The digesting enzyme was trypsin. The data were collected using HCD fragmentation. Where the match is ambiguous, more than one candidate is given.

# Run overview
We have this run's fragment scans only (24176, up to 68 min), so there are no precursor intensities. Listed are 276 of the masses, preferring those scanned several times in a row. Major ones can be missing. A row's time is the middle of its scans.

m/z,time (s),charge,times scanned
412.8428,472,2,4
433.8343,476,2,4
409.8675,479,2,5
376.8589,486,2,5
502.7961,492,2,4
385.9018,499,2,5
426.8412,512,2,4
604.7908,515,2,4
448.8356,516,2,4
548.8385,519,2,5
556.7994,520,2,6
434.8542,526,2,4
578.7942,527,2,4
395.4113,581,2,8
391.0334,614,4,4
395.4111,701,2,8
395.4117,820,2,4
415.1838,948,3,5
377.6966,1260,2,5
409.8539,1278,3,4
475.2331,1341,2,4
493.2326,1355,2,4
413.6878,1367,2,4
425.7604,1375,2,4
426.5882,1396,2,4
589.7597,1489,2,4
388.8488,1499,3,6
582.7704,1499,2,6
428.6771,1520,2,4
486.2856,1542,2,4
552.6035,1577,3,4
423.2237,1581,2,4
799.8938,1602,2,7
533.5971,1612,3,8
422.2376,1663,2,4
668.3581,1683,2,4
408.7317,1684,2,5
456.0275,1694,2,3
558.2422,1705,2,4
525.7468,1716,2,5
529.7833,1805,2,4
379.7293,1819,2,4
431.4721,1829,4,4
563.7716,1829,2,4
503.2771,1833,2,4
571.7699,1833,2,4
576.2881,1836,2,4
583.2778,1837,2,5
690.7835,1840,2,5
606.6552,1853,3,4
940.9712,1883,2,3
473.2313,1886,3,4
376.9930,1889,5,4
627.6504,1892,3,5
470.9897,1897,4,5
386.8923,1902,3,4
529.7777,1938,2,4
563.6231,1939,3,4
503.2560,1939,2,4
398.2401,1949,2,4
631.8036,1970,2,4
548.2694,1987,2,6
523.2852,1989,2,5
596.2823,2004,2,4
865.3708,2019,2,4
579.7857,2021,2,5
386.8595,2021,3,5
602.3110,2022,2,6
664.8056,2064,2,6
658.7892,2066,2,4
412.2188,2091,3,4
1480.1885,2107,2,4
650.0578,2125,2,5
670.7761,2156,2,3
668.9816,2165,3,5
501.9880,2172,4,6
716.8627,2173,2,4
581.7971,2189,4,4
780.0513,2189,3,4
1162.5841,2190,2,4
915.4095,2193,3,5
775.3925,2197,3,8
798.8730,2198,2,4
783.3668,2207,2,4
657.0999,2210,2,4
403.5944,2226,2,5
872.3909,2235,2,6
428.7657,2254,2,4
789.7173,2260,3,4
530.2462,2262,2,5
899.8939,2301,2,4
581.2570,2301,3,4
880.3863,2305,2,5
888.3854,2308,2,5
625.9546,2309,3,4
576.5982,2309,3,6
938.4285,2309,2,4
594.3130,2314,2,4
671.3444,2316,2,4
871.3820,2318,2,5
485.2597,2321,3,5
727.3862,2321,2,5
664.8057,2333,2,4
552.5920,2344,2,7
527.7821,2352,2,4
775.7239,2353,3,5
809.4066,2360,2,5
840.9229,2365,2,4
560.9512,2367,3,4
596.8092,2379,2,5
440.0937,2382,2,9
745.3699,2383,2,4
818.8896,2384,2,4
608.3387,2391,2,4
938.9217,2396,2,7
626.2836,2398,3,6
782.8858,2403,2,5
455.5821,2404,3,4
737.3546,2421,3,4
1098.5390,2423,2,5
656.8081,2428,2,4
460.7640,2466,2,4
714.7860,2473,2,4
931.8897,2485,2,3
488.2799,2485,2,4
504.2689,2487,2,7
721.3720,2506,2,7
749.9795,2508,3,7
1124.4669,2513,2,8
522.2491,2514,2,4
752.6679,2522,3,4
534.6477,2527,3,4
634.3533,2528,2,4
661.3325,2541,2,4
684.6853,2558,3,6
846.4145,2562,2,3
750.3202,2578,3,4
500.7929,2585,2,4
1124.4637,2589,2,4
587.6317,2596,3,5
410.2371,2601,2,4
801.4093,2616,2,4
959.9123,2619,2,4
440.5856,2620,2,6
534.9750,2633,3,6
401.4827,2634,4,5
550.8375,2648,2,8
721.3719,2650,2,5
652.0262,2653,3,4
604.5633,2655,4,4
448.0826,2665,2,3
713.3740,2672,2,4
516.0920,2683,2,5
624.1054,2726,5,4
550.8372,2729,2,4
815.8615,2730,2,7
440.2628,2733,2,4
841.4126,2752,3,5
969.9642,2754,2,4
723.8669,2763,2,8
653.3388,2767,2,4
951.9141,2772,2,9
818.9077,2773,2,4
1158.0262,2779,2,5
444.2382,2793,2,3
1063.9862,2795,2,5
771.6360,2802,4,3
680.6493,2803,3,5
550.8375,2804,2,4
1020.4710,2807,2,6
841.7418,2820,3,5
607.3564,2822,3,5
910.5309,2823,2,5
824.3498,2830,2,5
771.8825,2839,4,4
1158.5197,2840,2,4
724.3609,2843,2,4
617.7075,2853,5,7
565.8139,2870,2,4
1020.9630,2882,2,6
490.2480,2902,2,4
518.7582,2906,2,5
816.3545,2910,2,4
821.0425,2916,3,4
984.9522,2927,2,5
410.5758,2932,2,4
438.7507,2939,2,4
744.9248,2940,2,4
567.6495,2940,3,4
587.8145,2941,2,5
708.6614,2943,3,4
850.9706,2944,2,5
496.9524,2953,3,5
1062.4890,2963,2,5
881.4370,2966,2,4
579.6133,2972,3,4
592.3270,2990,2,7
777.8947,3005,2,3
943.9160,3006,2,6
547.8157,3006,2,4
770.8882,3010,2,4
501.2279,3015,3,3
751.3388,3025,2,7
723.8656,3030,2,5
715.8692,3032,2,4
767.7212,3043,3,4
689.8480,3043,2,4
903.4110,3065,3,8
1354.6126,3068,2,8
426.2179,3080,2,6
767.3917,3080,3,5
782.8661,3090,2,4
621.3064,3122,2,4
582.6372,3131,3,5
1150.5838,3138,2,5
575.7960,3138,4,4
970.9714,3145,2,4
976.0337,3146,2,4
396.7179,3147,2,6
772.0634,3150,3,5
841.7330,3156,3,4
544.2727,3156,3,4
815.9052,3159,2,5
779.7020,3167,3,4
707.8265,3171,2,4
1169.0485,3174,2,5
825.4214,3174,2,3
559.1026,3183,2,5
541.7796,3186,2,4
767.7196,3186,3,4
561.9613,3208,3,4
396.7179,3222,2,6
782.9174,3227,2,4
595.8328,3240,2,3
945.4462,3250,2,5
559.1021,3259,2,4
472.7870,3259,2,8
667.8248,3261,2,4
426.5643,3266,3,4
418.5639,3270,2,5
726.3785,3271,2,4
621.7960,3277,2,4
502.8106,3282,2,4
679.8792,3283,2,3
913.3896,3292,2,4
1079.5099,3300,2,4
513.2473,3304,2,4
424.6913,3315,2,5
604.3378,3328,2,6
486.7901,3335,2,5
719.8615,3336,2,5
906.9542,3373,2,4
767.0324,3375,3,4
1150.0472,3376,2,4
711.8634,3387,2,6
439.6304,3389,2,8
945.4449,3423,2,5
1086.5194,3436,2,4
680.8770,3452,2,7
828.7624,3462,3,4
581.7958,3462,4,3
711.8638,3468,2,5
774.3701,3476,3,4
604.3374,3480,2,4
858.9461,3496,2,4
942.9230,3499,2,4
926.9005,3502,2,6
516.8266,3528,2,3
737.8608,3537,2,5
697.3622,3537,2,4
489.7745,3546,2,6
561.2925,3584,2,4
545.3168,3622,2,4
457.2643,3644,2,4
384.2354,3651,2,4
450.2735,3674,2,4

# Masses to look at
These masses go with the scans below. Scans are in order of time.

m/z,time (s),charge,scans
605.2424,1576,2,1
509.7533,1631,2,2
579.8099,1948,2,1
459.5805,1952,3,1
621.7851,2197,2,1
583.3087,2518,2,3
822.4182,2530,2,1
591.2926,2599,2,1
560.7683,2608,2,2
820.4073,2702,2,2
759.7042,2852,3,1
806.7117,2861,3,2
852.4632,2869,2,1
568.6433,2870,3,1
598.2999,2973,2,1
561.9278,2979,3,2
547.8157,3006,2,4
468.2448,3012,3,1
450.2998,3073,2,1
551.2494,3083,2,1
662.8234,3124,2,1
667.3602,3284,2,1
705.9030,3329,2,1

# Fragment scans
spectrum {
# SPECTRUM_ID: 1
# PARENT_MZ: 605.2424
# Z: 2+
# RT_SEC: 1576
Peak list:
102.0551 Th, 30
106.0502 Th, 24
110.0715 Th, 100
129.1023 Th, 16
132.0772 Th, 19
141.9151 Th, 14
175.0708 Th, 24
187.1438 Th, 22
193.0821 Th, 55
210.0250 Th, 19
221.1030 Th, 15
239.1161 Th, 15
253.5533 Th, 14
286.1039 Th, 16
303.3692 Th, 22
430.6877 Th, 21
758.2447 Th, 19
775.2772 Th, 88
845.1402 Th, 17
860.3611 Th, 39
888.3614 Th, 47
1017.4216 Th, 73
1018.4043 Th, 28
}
Fragment assignments: -
Candidate: unknown

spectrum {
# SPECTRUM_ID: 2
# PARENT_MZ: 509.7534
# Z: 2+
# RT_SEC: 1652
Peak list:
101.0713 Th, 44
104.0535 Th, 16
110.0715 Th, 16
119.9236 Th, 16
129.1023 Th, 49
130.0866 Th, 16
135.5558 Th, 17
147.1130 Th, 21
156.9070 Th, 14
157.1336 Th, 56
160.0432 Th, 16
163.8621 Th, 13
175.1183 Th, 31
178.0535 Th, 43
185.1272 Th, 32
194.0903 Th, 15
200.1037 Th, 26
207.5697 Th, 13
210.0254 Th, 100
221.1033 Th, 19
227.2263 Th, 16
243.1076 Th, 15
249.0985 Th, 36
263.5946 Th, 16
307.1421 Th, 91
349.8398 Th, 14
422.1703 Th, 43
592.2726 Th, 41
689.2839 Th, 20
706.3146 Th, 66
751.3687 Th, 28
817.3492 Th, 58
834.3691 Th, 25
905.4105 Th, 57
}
Fragment assignments:
101.0713 → immonium Q
129.1023 → y1-H2O
130.0866 → y1-NH3
147.1130 → y1
157.1336 → a2
185.1272 → b2
200.1037 → internal AQ
243.1076 → internal QN
307.1421 → y2
422.1703 → y3
592.2726 → y5
689.2839 → y6-NH3
706.3146 → y6
817.3492 → y7-NH3
834.3691 → y7
905.4105 → y8
Candidate: IAQNGIDC(cam)K
Confidence: confident

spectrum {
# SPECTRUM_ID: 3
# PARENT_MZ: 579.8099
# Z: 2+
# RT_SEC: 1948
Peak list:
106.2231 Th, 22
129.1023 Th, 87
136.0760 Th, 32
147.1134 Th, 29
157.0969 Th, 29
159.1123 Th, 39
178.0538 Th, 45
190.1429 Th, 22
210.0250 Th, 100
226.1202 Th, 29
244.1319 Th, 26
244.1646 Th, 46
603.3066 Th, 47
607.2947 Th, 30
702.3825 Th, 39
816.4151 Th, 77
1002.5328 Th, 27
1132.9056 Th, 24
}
Fragment assignments:
129.1023 → a2
147.1134 → y1
157.0969 → b2
226.1202 → b3-H2O
244.1319 → b3
244.1646 → y2
603.3066 → y6
702.3825 → y7
816.4151 → y8
1002.5328 → y10
Candidate: GVSVNVSNASPK
Confidence: confident

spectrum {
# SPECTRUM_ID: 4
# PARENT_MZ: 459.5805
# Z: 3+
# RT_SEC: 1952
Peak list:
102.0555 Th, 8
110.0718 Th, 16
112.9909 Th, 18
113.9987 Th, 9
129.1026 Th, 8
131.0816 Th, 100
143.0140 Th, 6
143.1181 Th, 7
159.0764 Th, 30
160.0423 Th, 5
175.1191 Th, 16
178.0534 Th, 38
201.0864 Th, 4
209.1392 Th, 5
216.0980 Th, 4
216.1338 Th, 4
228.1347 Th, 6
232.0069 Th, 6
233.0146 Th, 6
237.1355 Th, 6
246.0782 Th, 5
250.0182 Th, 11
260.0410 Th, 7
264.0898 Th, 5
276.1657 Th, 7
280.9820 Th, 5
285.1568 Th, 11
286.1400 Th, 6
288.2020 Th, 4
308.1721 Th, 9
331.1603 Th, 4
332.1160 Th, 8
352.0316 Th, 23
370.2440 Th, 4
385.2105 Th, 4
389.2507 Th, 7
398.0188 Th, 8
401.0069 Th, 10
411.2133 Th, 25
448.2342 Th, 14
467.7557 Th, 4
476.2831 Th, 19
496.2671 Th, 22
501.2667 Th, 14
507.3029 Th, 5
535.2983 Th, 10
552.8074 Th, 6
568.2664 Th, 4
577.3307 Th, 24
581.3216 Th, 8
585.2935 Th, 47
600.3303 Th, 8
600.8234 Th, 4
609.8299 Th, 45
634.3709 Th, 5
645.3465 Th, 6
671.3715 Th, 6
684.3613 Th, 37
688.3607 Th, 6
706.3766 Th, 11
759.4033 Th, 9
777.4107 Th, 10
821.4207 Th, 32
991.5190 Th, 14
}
Fragment assignments:
110.0718 → immonium H
131.0816 → a2
159.0764 → b2
175.1191 → y1
209.1392 → internal HV-CO
216.0980 → b3
228.1347 → internal GGI
237.1355 → internal HV
285.1568 → internal GGIG
288.2020 → y2
308.1721 → internal GLH
411.2133 → y6 2+
448.2342 → y3
467.7557 → y7 2+
496.2671 → y8 2+
552.8074 → y9 2+
568.2664 → y4-NH3
581.3216 → y10 2+
585.2935 → y4
609.8299 → y11 2+
645.3465 → y12 2+
684.3613 → y5
821.4207 → y6
991.5190 → y8
Candidate: SAGGIGLHVHC(cam)IR
Confidence: confident

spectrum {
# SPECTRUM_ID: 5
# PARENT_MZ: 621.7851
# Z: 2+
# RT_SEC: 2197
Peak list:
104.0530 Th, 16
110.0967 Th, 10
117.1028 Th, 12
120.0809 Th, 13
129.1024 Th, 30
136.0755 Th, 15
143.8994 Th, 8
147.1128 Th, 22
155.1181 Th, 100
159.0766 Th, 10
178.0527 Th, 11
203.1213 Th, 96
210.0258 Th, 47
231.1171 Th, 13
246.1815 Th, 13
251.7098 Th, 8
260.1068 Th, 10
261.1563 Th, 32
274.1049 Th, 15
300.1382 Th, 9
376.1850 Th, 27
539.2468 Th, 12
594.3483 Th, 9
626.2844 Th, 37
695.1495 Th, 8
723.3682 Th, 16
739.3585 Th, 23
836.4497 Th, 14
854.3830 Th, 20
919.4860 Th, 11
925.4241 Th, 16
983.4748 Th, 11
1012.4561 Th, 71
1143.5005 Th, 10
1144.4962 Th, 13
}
Fragment assignments:
104.0530 → immonium M
129.1024 → y1-H2O
136.0755 → immonium Y
147.1128 → y1
159.0766 → internal SA
203.1213 → a2
231.1171 → b2
261.1563 → y2
274.1049 → internal SAD
300.1382 → b3-H2O
376.1850 → y3
539.2468 → y4
626.2844 → y5
739.3585 → y6
854.3830 → y7
925.4241 → y8
1012.4561 → y9
1143.5005 → y10
1144.4962 → y10 iso1
Candidate: VMSADISYDNK
Confidence: confident

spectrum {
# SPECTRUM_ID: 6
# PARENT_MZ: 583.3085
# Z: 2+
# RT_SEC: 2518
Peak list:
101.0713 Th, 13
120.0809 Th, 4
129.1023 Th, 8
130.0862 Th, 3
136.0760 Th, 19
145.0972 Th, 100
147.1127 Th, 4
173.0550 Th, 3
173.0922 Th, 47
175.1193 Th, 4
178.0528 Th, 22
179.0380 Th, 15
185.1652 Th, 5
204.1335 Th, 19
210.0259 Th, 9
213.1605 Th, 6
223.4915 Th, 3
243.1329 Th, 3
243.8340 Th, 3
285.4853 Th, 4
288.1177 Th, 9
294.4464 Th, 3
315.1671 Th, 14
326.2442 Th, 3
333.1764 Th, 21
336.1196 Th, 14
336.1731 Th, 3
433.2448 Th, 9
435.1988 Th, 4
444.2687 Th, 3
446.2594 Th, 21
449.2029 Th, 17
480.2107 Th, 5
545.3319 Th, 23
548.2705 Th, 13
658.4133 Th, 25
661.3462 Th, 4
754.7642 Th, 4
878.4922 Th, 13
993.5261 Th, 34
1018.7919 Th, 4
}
Fragment assignments:
129.1023 → y1-H2O
130.0862 → y1-NH3
136.0760 → immonium Y
145.0972 → a2
147.1127 → y1
173.0550 → internal DG
173.0922 → b2
185.1652 → internal IV-CO
204.1335 → y2
213.1605 → internal IV
243.1329 → internal IE
288.1177 → b3
315.1671 → y3-H2O
326.2442 → internal IVI
333.1764 → y3
336.1196 → internal DGY
433.2448 → internal GYIV
446.2594 → y4
449.2029 → internal DGYI
545.3319 → y5
658.4133 → y6
878.4922 → y8
993.5261 → y9
Candidate: TADGYIVIEGK
Confidence: confident

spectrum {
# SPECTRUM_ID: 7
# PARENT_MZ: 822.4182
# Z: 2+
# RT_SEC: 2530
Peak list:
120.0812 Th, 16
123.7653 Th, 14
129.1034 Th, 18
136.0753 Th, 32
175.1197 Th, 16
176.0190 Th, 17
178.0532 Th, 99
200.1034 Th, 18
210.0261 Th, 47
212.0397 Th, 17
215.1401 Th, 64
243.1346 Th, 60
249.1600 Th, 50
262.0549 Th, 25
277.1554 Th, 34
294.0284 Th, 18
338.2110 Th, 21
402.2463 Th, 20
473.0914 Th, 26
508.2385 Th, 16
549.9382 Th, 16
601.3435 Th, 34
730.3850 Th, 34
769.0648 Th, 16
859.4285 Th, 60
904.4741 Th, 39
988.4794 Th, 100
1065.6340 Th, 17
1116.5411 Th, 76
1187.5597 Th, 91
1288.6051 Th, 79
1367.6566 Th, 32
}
Fragment assignments:
175.1197 → y1
200.1034 → internal AQ
215.1401 → a2
243.1346 → b2
338.2110 → b3-H2O
402.2463 → y3
601.3435 → y5
730.3850 → y6
859.4285 → y7
988.4794 → y8
1116.5411 → y9
1187.5597 → y10
1288.6051 → y11
Candidate: ELLTAQEEEAQNLR
Confidence: confident

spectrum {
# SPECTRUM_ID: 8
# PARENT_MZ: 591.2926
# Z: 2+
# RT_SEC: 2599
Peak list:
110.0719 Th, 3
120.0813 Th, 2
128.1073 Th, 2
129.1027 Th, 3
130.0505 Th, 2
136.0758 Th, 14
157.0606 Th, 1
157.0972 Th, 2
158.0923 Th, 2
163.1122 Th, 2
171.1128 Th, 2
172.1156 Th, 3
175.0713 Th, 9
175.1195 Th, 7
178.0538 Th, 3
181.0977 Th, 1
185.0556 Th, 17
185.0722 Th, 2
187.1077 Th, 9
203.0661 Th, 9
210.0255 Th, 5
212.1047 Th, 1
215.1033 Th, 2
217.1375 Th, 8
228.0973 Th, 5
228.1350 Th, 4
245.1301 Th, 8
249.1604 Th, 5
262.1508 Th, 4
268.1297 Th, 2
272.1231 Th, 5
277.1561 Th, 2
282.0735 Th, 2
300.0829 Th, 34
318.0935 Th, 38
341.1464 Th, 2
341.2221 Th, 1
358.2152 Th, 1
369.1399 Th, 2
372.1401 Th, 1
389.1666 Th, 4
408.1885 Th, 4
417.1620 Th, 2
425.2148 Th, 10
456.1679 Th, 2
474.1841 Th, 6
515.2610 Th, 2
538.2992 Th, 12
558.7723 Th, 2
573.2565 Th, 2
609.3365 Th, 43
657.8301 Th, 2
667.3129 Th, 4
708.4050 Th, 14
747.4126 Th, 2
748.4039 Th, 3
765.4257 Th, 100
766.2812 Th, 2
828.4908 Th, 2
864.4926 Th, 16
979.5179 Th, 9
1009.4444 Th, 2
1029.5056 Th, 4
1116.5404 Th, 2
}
Fragment assignments:
129.1027 → internal VG-CO
136.0758 → immonium Y
157.0972 → internal VG
158.0923 → y1-NH3
171.1128 → internal VA
175.0713 → a2
175.1195 → y1
185.0556 → b2-H2O
187.1077 → internal DV-CO
203.0661 → b2
215.1033 → internal DV
228.1350 → internal GVA
249.1604 → internal LY-CO
262.1508 → y2
272.1231 → internal DVG
277.1561 → internal LY
300.0829 → b3-H2O
318.0935 → b3
389.1666 → a4
408.1885 → y3-NH3
417.1620 → b4
425.2148 → y3
456.1679 → b5-H2O
474.1841 → b5
538.2992 → y4
573.2565 → b6
609.3365 → y5
708.4050 → y6
747.4126 → y7-H2O
748.4039 → y7-NH3
765.4257 → y7
864.4926 → y8
979.5179 → y9
Candidate: DSDVGVALYSR
Confidence: confident

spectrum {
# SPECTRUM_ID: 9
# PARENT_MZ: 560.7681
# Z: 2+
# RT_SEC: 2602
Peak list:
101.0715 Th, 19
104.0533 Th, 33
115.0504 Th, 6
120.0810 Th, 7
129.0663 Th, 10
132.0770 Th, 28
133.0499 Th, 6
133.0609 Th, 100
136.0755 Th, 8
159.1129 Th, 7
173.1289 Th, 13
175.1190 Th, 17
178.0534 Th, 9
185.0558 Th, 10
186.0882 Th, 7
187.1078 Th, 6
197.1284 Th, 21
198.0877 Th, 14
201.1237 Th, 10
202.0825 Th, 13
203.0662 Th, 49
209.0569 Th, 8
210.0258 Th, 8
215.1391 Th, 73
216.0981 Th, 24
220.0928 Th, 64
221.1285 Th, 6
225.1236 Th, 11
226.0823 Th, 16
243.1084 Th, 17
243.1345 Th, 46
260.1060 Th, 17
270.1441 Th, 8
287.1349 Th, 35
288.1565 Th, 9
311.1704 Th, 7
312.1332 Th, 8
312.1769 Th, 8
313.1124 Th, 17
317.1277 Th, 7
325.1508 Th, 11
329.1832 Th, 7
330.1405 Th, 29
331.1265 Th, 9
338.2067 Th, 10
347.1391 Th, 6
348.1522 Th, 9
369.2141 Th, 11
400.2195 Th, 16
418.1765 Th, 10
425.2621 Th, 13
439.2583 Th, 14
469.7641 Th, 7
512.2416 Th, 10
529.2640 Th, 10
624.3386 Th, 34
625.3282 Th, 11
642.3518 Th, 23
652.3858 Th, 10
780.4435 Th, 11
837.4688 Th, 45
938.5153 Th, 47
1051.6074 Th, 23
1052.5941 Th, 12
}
Fragment assignments:
101.0715 → immonium Q
104.0533 → immonium M
115.0504 → y1-H2O
133.0609 → y1
186.0882 → internal NA
198.0877 → internal TN-H2O
202.0825 → y2-H2O
203.0662 → y2-NH3
215.1391 → a2
216.0981 → internal TN
220.0928 → y2
225.1236 → b2-H2O
243.1345 → b2
260.1060 → internal MQ
287.1349 → internal TNA
311.1704 → internal ITN-H2O
317.1277 → internal NAM
329.1832 → internal ITN
330.1405 → y3-H2O
331.1265 → y3-NH3
338.2067 → b3-H2O
347.1391 → internal MQS
348.1522 → y3
400.2195 → internal ITNA
418.1765 → internal TNAM
439.2583 → b4-H2O
624.3386 → b6-H2O
642.3518 → b6
Candidate: EIITNAMQSN
Confidence: confident

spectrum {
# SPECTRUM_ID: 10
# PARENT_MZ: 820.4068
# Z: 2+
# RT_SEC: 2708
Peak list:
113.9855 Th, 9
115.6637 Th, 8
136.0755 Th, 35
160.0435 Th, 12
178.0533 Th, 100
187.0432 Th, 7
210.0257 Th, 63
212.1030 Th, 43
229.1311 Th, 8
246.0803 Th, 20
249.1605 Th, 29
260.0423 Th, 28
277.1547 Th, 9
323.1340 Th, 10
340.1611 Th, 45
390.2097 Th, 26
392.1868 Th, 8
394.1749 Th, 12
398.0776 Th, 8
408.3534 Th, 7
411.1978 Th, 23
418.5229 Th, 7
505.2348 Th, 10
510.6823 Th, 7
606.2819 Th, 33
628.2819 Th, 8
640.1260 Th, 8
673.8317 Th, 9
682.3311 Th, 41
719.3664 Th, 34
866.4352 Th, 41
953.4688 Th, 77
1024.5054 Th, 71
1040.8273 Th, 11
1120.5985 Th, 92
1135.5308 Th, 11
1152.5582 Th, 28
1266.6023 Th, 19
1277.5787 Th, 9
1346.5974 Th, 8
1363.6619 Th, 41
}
Fragment assignments:
136.0755 → immonium Y
212.1030 → internal PN
249.1605 → a2
277.1547 → b2
340.1611 → internal PNQ
390.2097 → y3
411.1978 → internal PNQA
505.2348 → y4
606.2819 → y5
682.3311 → y12 2+
719.3664 → y6
866.4352 → y7
953.4688 → y8
1024.5054 → y9
1135.5308 → y10-NH3
1152.5582 → y10
1266.6023 → y11
1363.6619 → y12
Candidate: LYPNQASFITDNTR
Confidence: confident

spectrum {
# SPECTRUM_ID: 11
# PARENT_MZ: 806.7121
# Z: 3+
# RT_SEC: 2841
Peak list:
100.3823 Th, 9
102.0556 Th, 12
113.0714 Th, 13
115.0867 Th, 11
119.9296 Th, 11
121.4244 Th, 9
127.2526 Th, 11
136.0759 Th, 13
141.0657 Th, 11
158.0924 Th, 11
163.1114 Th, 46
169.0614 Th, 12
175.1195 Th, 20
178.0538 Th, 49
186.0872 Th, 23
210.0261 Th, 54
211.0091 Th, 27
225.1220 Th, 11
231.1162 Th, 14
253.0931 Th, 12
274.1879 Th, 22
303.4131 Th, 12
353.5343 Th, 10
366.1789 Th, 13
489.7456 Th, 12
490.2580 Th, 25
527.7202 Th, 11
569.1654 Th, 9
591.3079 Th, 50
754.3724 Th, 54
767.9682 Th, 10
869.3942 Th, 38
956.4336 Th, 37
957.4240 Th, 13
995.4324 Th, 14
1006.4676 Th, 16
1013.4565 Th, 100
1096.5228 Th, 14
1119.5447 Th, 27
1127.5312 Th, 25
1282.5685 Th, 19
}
Fragment assignments:
102.0556 → immonium E
136.0759 → immonium Y
158.0924 → a2
169.0614 → b2-NH3
175.1195 → y1
186.0872 → b2
253.0931 → internal DH
274.1879 → y2
366.1789 → internal IDH
490.2580 → y4
591.3079 → y5
754.3724 → y6
869.3942 → y7
956.4336 → y8
995.4324 → y9-H2O
1013.4565 → y9
Candidate: ANNN(deam)NIDHLLERGSDYTSEVR
Confidence: doubtful
Not ruled out: ANN(deam)NNIDHLLERGSDYTSEVR (doubtful); ANNNN(deam)IDHLLERGSDYTSEVR (doubtful); ANNNNIDHLLERGSDYTSEVR isolated at M+1 (doubtful)

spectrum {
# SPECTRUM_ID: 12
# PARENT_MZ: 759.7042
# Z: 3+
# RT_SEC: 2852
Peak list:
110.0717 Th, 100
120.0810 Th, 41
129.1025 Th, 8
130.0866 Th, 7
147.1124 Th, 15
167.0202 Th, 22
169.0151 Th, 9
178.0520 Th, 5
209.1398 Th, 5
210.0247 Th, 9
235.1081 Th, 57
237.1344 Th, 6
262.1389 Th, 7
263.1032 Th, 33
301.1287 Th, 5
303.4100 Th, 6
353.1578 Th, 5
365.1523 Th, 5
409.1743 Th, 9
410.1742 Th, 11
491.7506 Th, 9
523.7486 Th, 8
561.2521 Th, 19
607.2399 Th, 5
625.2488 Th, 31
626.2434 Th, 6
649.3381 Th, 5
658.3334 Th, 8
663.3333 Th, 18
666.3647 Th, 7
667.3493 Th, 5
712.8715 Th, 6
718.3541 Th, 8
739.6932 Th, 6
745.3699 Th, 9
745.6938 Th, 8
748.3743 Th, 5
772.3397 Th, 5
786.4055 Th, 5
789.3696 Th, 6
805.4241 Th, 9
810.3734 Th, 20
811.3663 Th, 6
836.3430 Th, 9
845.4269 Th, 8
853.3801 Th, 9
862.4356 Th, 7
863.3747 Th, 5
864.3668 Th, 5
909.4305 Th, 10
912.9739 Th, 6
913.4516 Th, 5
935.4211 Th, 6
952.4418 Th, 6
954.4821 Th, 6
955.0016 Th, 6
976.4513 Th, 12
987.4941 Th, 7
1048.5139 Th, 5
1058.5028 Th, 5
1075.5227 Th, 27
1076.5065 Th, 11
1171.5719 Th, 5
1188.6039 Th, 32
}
Fragment assignments:
110.0717 → immonium H
120.0810 → immonium F
129.1025 → y1-H2O
130.0866 → y1-NH3
147.1124 → y1
209.1398 → internal HV-CO
235.1081 → a2
237.1344 → internal HV
262.1389 → y2
263.1032 → b2
353.1578 → internal TNH
409.1743 → y3
410.1742 → b3
561.2521 → y5-CH4SO
607.2399 → b5-H2O
625.2488 → y5
663.3333 → b11 2+
712.8715 → b12 2+
789.3696 → y7-CH4SO
836.3430 → y7-NH3
853.3801 → y7
863.3747 → b7
935.4211 → y8-NH3
952.4418 → y8
976.4513 → b8
1058.5028 → b9-NH3
1075.5227 → b9
1171.5719 → b10-NH3
1188.6039 → b10
Candidate: DFFTNHTLVLHVAR(cit)SEM(ox)DK
Confidence: confident

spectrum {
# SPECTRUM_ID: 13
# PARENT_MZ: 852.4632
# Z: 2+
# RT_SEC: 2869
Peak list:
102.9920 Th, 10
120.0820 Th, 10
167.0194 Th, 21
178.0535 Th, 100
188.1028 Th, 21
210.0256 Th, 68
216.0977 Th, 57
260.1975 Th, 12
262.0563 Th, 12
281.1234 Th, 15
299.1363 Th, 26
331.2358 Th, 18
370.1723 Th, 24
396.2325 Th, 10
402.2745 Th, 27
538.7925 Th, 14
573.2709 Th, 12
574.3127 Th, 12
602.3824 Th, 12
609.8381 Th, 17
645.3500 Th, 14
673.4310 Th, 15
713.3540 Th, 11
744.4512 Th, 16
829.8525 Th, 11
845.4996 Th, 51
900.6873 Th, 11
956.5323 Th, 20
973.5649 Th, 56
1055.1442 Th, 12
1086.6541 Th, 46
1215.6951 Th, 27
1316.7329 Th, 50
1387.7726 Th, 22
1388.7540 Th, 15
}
Fragment assignments:
188.1028 → a2
216.0977 → b2
260.1975 → y2
299.1363 → b3-H2O
331.2358 → y3
370.1723 → b4-H2O
402.2745 → y4
602.3824 → y6
673.4310 → y7
713.3540 → b7-H2O
744.4512 → y8
845.4996 → y9
956.5323 → y10-NH3
973.5649 → y10
1086.6541 → y11
1215.6951 → y12
1316.7329 → y13
1387.7726 → y14
Candidate: NTTATELQTAATVAALK
Confidence: confident

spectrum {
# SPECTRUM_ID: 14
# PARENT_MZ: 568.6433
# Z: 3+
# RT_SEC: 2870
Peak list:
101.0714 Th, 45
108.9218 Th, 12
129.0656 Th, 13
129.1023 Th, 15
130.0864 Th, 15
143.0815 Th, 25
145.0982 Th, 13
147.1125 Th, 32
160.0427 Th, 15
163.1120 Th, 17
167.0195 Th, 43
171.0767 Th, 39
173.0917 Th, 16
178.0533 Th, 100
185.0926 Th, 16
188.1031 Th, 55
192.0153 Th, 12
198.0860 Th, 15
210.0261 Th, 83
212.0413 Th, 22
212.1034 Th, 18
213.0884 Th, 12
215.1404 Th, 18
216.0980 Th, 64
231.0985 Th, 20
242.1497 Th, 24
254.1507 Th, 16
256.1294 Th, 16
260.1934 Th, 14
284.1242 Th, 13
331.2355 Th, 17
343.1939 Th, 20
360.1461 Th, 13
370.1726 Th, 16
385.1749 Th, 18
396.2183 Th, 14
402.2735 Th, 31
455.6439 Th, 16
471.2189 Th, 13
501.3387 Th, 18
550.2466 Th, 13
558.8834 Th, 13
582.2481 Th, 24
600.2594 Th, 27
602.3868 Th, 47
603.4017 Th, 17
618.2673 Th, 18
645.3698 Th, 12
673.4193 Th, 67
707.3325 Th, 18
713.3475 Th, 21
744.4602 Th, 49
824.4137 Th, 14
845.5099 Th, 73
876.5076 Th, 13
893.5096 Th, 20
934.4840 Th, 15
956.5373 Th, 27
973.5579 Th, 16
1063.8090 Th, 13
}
Same neutral mass as scan 13, in a different charge state and at about the same time. Shared peaks include that scan's y2, y3, y4, y6, y7, y8, y9 and y10.
Fragment assignments:
101.0714 → immonium Q
129.1023 → y1-H2O
130.0864 → y1-NH3
143.0815 → internal AA
145.0982 → internal TA-CO
147.1125 → y1
173.0917 → internal TA
188.1031 → a2
198.0860 → b2-H2O
213.0884 → internal TE-H2O
216.0980 → b2
231.0985 → internal TE
242.1497 → internal LQ
260.1934 → y2
331.2355 → y3
370.1726 → b4-H2O
402.2735 → y4
471.2189 → b5-H2O
501.3387 → y5
600.2594 → b6-H2O
602.3868 → y6
618.2673 → b6
673.4193 → y7
713.3475 → b7-H2O
744.4602 → y8
845.5099 → y9
956.5373 → y10-NH3
973.5579 → y10
Candidate: NTTATELQTAATVAALK
Confidence: confident

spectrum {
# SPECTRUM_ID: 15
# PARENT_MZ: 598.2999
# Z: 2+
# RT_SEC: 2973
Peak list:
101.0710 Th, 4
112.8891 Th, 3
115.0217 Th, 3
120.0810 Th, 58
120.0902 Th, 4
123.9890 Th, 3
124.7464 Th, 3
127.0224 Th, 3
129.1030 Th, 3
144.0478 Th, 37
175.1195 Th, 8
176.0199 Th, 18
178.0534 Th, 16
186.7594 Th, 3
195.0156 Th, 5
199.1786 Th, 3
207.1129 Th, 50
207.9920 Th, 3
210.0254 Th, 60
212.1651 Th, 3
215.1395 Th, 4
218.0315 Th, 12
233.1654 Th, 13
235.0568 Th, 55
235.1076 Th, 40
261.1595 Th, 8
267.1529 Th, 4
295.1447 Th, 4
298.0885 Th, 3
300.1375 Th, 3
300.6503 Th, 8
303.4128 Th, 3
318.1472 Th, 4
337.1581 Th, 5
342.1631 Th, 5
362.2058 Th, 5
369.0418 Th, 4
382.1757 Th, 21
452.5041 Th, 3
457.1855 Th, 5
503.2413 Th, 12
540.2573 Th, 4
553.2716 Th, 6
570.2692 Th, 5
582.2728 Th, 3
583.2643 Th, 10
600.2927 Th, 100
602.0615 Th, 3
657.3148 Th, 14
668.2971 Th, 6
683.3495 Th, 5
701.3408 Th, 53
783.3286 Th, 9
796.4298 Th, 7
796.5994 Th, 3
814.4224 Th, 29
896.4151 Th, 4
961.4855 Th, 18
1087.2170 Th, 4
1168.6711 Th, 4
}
Fragment assignments:
120.0810 → immonium F
175.1195 → y1
207.1129 → a2
215.1395 → internal LT
233.1654 → internal FL-CO
235.1076 → b2
261.1595 → internal FL
295.1447 → internal FF
300.6503 → y5 2+
342.1631 → y6-H2O 2+
362.2058 → internal FLT
382.1757 → b3
503.2413 → y4
583.2643 → y5-NH3
600.2927 → y5
701.3408 → y6
814.4224 → y7
961.4855 → y8
Candidate: SFFLTPPC(cam)AR
Confidence: confident

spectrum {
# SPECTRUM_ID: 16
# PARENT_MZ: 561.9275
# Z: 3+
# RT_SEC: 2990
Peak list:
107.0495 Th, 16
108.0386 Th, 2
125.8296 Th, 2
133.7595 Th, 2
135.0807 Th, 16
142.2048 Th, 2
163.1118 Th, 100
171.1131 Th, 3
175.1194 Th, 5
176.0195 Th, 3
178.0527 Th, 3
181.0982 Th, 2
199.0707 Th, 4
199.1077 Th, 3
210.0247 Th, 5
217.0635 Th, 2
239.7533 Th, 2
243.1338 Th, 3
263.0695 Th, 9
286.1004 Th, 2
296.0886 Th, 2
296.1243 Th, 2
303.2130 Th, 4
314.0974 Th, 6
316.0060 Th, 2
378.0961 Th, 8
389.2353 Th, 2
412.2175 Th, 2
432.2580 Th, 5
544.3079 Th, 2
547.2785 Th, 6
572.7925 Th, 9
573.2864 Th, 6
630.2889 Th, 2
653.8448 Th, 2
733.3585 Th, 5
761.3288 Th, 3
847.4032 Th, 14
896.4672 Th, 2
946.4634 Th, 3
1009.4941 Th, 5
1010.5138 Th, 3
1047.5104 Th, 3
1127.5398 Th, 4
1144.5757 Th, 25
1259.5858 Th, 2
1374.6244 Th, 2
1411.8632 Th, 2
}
Fragment assignments: -
Candidate: no reliable match

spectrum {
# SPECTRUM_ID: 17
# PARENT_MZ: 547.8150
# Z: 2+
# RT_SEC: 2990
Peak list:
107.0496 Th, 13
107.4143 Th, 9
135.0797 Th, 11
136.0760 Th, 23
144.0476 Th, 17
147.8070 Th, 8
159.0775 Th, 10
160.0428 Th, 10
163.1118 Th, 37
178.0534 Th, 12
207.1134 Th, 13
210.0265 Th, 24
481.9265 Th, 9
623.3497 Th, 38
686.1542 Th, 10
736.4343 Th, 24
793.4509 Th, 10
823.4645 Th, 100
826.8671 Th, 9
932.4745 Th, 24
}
Fragment assignments:
159.0775 → b2
623.3497 → y5
736.4343 → y6
823.4645 → y7
Candidate: TGISLTFVTR
Confidence: fairly confident

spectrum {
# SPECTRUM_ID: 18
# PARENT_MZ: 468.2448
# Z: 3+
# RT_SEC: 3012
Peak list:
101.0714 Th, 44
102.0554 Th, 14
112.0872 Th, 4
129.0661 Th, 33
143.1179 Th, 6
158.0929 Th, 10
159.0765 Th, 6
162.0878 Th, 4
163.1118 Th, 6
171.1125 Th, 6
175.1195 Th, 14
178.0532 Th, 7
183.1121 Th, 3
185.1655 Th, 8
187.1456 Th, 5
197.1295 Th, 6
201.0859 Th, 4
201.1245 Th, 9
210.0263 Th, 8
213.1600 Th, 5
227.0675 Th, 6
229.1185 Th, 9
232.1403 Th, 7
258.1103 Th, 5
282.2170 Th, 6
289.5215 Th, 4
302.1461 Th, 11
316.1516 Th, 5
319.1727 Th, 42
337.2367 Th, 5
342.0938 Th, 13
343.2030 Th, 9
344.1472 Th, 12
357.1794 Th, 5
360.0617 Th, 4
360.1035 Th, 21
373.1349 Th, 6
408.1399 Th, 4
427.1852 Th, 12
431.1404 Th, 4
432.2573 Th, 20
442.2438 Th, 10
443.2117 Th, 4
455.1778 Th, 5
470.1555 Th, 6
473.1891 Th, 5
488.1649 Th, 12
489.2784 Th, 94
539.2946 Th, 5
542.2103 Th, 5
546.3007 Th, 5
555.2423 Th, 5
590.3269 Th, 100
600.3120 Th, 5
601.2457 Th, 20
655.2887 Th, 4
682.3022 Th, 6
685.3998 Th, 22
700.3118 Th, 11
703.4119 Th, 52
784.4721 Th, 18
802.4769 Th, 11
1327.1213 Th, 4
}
Fragment assignments:
101.0714 → a2
102.0554 → immonium E
112.0872 → immonium R-NH3
129.0661 → b2
143.1179 → internal GL-CO
158.0929 → y1-NH3
159.0765 → internal TG
171.1125 → internal GL
175.1195 → y1
183.1121 → internal LS-H2O
185.1655 → internal IV-CO
201.0859 → internal AE
201.1245 → internal LS
213.1600 → internal IV
229.1185 → internal DI
232.1403 → y2
258.1103 → b3
302.1461 → y3-NH3
319.1727 → y3
342.0938 → internal EDD-H2O
343.2030 → y7-H2O 2+
344.1472 → internal DDI
360.1035 → internal EDD
373.1349 → b4
431.1404 → internal AEDD
432.2573 → y4
443.2117 → internal DDIV
470.1555 → b5-H2O
473.1891 → internal EDDI
488.1649 → b5
489.2784 → y5
590.3269 → y6
601.2457 → b6
682.3022 → b7-H2O
685.3998 → y7-H2O
700.3118 → b7
703.4119 → y7
784.4721 → y8-H2O
802.4769 → y8
Candidate: GAEDDIVLTGLSGR
Confidence: confident

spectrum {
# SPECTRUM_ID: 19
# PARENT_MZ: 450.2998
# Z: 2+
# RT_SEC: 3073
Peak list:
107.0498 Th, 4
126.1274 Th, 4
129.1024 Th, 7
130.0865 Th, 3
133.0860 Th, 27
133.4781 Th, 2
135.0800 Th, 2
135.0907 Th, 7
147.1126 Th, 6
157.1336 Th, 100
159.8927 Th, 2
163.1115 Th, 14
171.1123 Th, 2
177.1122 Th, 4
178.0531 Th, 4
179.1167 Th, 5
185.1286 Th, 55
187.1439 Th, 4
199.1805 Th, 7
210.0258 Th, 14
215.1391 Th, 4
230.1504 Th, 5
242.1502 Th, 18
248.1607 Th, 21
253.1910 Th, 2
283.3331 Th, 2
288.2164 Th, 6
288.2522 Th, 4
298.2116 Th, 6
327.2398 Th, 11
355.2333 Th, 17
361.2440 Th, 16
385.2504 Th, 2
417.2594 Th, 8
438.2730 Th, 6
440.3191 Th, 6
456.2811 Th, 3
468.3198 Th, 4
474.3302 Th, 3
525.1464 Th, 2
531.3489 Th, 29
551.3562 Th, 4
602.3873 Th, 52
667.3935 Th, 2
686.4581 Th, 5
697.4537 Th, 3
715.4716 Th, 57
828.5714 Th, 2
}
Fragment assignments:
129.1024 → y1-H2O
130.0865 → y1-NH3
147.1126 → y1
157.1336 → a2
171.1123 → internal GL
185.1286 → b2
187.1439 → internal LT-CO
215.1391 → internal LT
230.1504 → y2-H2O
242.1502 → internal LAG
248.1607 → y2
298.2116 → b3
355.2333 → internal LLAG
361.2440 → y3
474.3302 → y4
531.3489 → y5
602.3873 → y6
697.4537 → y7-H2O
715.4716 → y7
Candidate: ALLAGLLTK
Confidence: confident

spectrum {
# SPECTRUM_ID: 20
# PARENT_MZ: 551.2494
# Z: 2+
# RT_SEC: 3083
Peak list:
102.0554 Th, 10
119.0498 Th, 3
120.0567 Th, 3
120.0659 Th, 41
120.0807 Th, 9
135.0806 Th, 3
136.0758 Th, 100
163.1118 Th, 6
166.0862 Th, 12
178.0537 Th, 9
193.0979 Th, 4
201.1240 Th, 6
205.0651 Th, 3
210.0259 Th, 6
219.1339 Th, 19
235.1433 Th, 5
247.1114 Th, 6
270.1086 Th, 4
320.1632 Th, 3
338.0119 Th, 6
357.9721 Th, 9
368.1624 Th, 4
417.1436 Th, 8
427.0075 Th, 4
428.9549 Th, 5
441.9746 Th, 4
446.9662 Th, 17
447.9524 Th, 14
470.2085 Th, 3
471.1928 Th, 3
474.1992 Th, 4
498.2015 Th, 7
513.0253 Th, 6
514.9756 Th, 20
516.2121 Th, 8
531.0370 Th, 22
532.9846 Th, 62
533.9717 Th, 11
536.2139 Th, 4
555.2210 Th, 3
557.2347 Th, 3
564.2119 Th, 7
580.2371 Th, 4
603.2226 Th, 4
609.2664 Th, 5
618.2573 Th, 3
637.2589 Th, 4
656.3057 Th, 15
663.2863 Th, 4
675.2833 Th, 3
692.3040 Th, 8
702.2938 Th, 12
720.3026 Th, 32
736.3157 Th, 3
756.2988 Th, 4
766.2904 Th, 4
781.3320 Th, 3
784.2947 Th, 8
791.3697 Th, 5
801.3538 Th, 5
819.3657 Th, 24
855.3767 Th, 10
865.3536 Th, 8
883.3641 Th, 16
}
Fragment assignments:
102.0554 → y1-H2O
120.0659 → y1
120.0807 → immonium F
136.0758 → immonium Y
201.1240 → y2-H2O
205.0651 → internal M(ox)G
219.1339 → y2
247.1114 → b2
270.1086 → internal GPD
320.1632 → internal GYV
368.1624 → internal FGY
417.1436 → internal M(ox)GPD
498.2015 → b5-H2O
516.2121 → b5
580.2371 → internal PDFGY
656.3057 → b7-CH4SO
663.2863 → b6
692.3040 → a7
702.2938 → b7-H2O
720.3026 → b7
819.3657 → b8-CH4SO
855.3767 → a8
865.3536 → b8-H2O
883.3641 → b8
Candidate: VM(ox)GPDFGYVT
Confidence: confident

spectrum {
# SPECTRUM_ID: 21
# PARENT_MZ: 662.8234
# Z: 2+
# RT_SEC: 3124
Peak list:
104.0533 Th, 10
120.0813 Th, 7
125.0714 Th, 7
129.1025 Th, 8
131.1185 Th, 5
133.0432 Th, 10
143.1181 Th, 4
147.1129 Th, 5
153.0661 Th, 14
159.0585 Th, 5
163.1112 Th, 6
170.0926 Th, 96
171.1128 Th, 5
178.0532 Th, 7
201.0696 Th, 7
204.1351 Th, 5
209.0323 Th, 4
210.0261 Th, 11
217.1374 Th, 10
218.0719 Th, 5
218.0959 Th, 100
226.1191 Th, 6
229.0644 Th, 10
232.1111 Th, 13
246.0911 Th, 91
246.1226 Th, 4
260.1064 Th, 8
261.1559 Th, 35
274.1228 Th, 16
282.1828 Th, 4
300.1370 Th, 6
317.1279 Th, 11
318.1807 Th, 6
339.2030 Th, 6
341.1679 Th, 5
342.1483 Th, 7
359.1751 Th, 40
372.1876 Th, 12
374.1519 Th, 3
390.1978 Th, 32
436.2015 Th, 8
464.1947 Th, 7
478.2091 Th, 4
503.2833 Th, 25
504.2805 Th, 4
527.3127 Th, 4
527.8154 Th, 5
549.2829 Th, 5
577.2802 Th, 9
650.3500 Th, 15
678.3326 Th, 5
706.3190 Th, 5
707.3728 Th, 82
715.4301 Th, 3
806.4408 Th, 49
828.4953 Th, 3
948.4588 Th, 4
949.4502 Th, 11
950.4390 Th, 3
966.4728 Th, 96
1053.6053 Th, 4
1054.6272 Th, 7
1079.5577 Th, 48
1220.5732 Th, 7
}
Fragment assignments:
104.0533 → immonium M
120.0813 → immonium F
129.1025 → y1-H2O
133.0432 → immonium C(cam)
147.1129 → y1
204.1351 → y2
218.0959 → a2
229.0644 → b2-NH3
232.1111 → internal C(cam)V-CO
246.0911 → b2
260.1064 → internal C(cam)V
261.1559 → y3
274.1228 → internal IC(cam)
317.1279 → internal C(cam)VG
318.1807 → internal GFL
341.1679 → b3-H2O
342.1483 → b3-NH3
359.1751 → b3
372.1876 → y4-H2O
390.1978 → y4
464.1947 → internal C(cam)VGF
503.2833 → y5
650.3500 → y6
707.3728 → y7
806.4408 → y8
948.4588 → y9-H2O
949.4502 → y9-NH3
966.4728 → y9
1079.5577 → y10
Candidate: NMIC(cam)VGFLEGGK
Confidence: confident

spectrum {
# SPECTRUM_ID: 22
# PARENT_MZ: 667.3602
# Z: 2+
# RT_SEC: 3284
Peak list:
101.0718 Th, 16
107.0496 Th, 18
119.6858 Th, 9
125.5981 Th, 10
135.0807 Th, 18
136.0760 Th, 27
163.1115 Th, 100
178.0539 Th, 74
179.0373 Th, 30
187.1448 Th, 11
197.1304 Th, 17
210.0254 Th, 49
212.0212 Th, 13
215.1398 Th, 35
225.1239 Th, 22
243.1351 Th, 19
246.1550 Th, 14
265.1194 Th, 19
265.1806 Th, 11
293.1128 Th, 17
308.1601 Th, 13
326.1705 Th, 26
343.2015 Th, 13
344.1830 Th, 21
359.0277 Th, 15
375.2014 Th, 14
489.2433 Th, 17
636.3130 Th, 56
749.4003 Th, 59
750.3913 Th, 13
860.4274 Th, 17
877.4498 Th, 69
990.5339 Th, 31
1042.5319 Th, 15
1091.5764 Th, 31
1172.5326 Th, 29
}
Fragment assignments:
101.0718 → immonium Q
215.1398 → a2
225.1239 → b2-H2O
243.1351 → b2
246.1550 → y2
326.1705 → b3-H2O
343.2015 → internal TLQ
344.1830 → b3
375.2014 → y3
489.2433 → y4
636.3130 → y5
749.4003 → y6
860.4274 → y7-NH3
877.4498 → y7
990.5339 → y8
1091.5764 → y9
Candidate: ELTLQIFNEAR
Confidence: confident

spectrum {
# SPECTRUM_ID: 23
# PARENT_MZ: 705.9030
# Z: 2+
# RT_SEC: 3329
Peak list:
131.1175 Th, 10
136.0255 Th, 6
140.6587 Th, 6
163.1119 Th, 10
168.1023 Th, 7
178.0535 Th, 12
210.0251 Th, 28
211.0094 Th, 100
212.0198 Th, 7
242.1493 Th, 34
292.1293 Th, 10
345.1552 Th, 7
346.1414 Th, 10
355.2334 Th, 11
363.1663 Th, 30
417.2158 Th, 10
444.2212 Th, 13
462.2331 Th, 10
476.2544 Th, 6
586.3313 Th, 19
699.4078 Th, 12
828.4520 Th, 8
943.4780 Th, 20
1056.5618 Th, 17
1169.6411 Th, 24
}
Fragment assignments:
242.1493 → b2
355.2334 → b3
586.3313 → y5
699.4078 → y6
828.4520 → y7
943.4780 → y8
1056.5618 → y9
1169.6411 → y10
Candidate: IQLIDELPSLNR
Confidence: confident

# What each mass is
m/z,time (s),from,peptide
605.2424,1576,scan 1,unknown
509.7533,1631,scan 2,IAQNGIDC(cam)K
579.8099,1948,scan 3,GVSVNVSNASPK
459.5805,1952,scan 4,SAGGIGLHVHC(cam)IR
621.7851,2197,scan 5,VMSADISYDNK
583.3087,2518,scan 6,TADGYIVIEGK
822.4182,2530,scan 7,ELLTAQEEEAQNLR
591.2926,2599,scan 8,DSDVGVALYSR
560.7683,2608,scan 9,EIITNAMQSN
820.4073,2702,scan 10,LYPNQASFITDNTR
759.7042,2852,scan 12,DFFTNHTLVLHVAR(cit)SEM(ox)DK
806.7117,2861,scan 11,ANNN(deam)NIDHLLERGSDYTSEVR (uncertain)
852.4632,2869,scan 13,NTTATELQTAATVAALK
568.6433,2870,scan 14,NTTATELQTAATVAALK
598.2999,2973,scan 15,SFFLTPPC(cam)AR
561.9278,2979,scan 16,unknown
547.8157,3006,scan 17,TGISLTFVTR
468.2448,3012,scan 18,GAEDDIVLTGLSGR
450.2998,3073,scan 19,ALLAGLLTK
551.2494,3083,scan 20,VM(ox)GPDFGYVT
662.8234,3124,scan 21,NMIC(cam)VGFLEGGK
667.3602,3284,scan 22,ELTLQIFNEAR
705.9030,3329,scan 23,IQLIDELPSLNR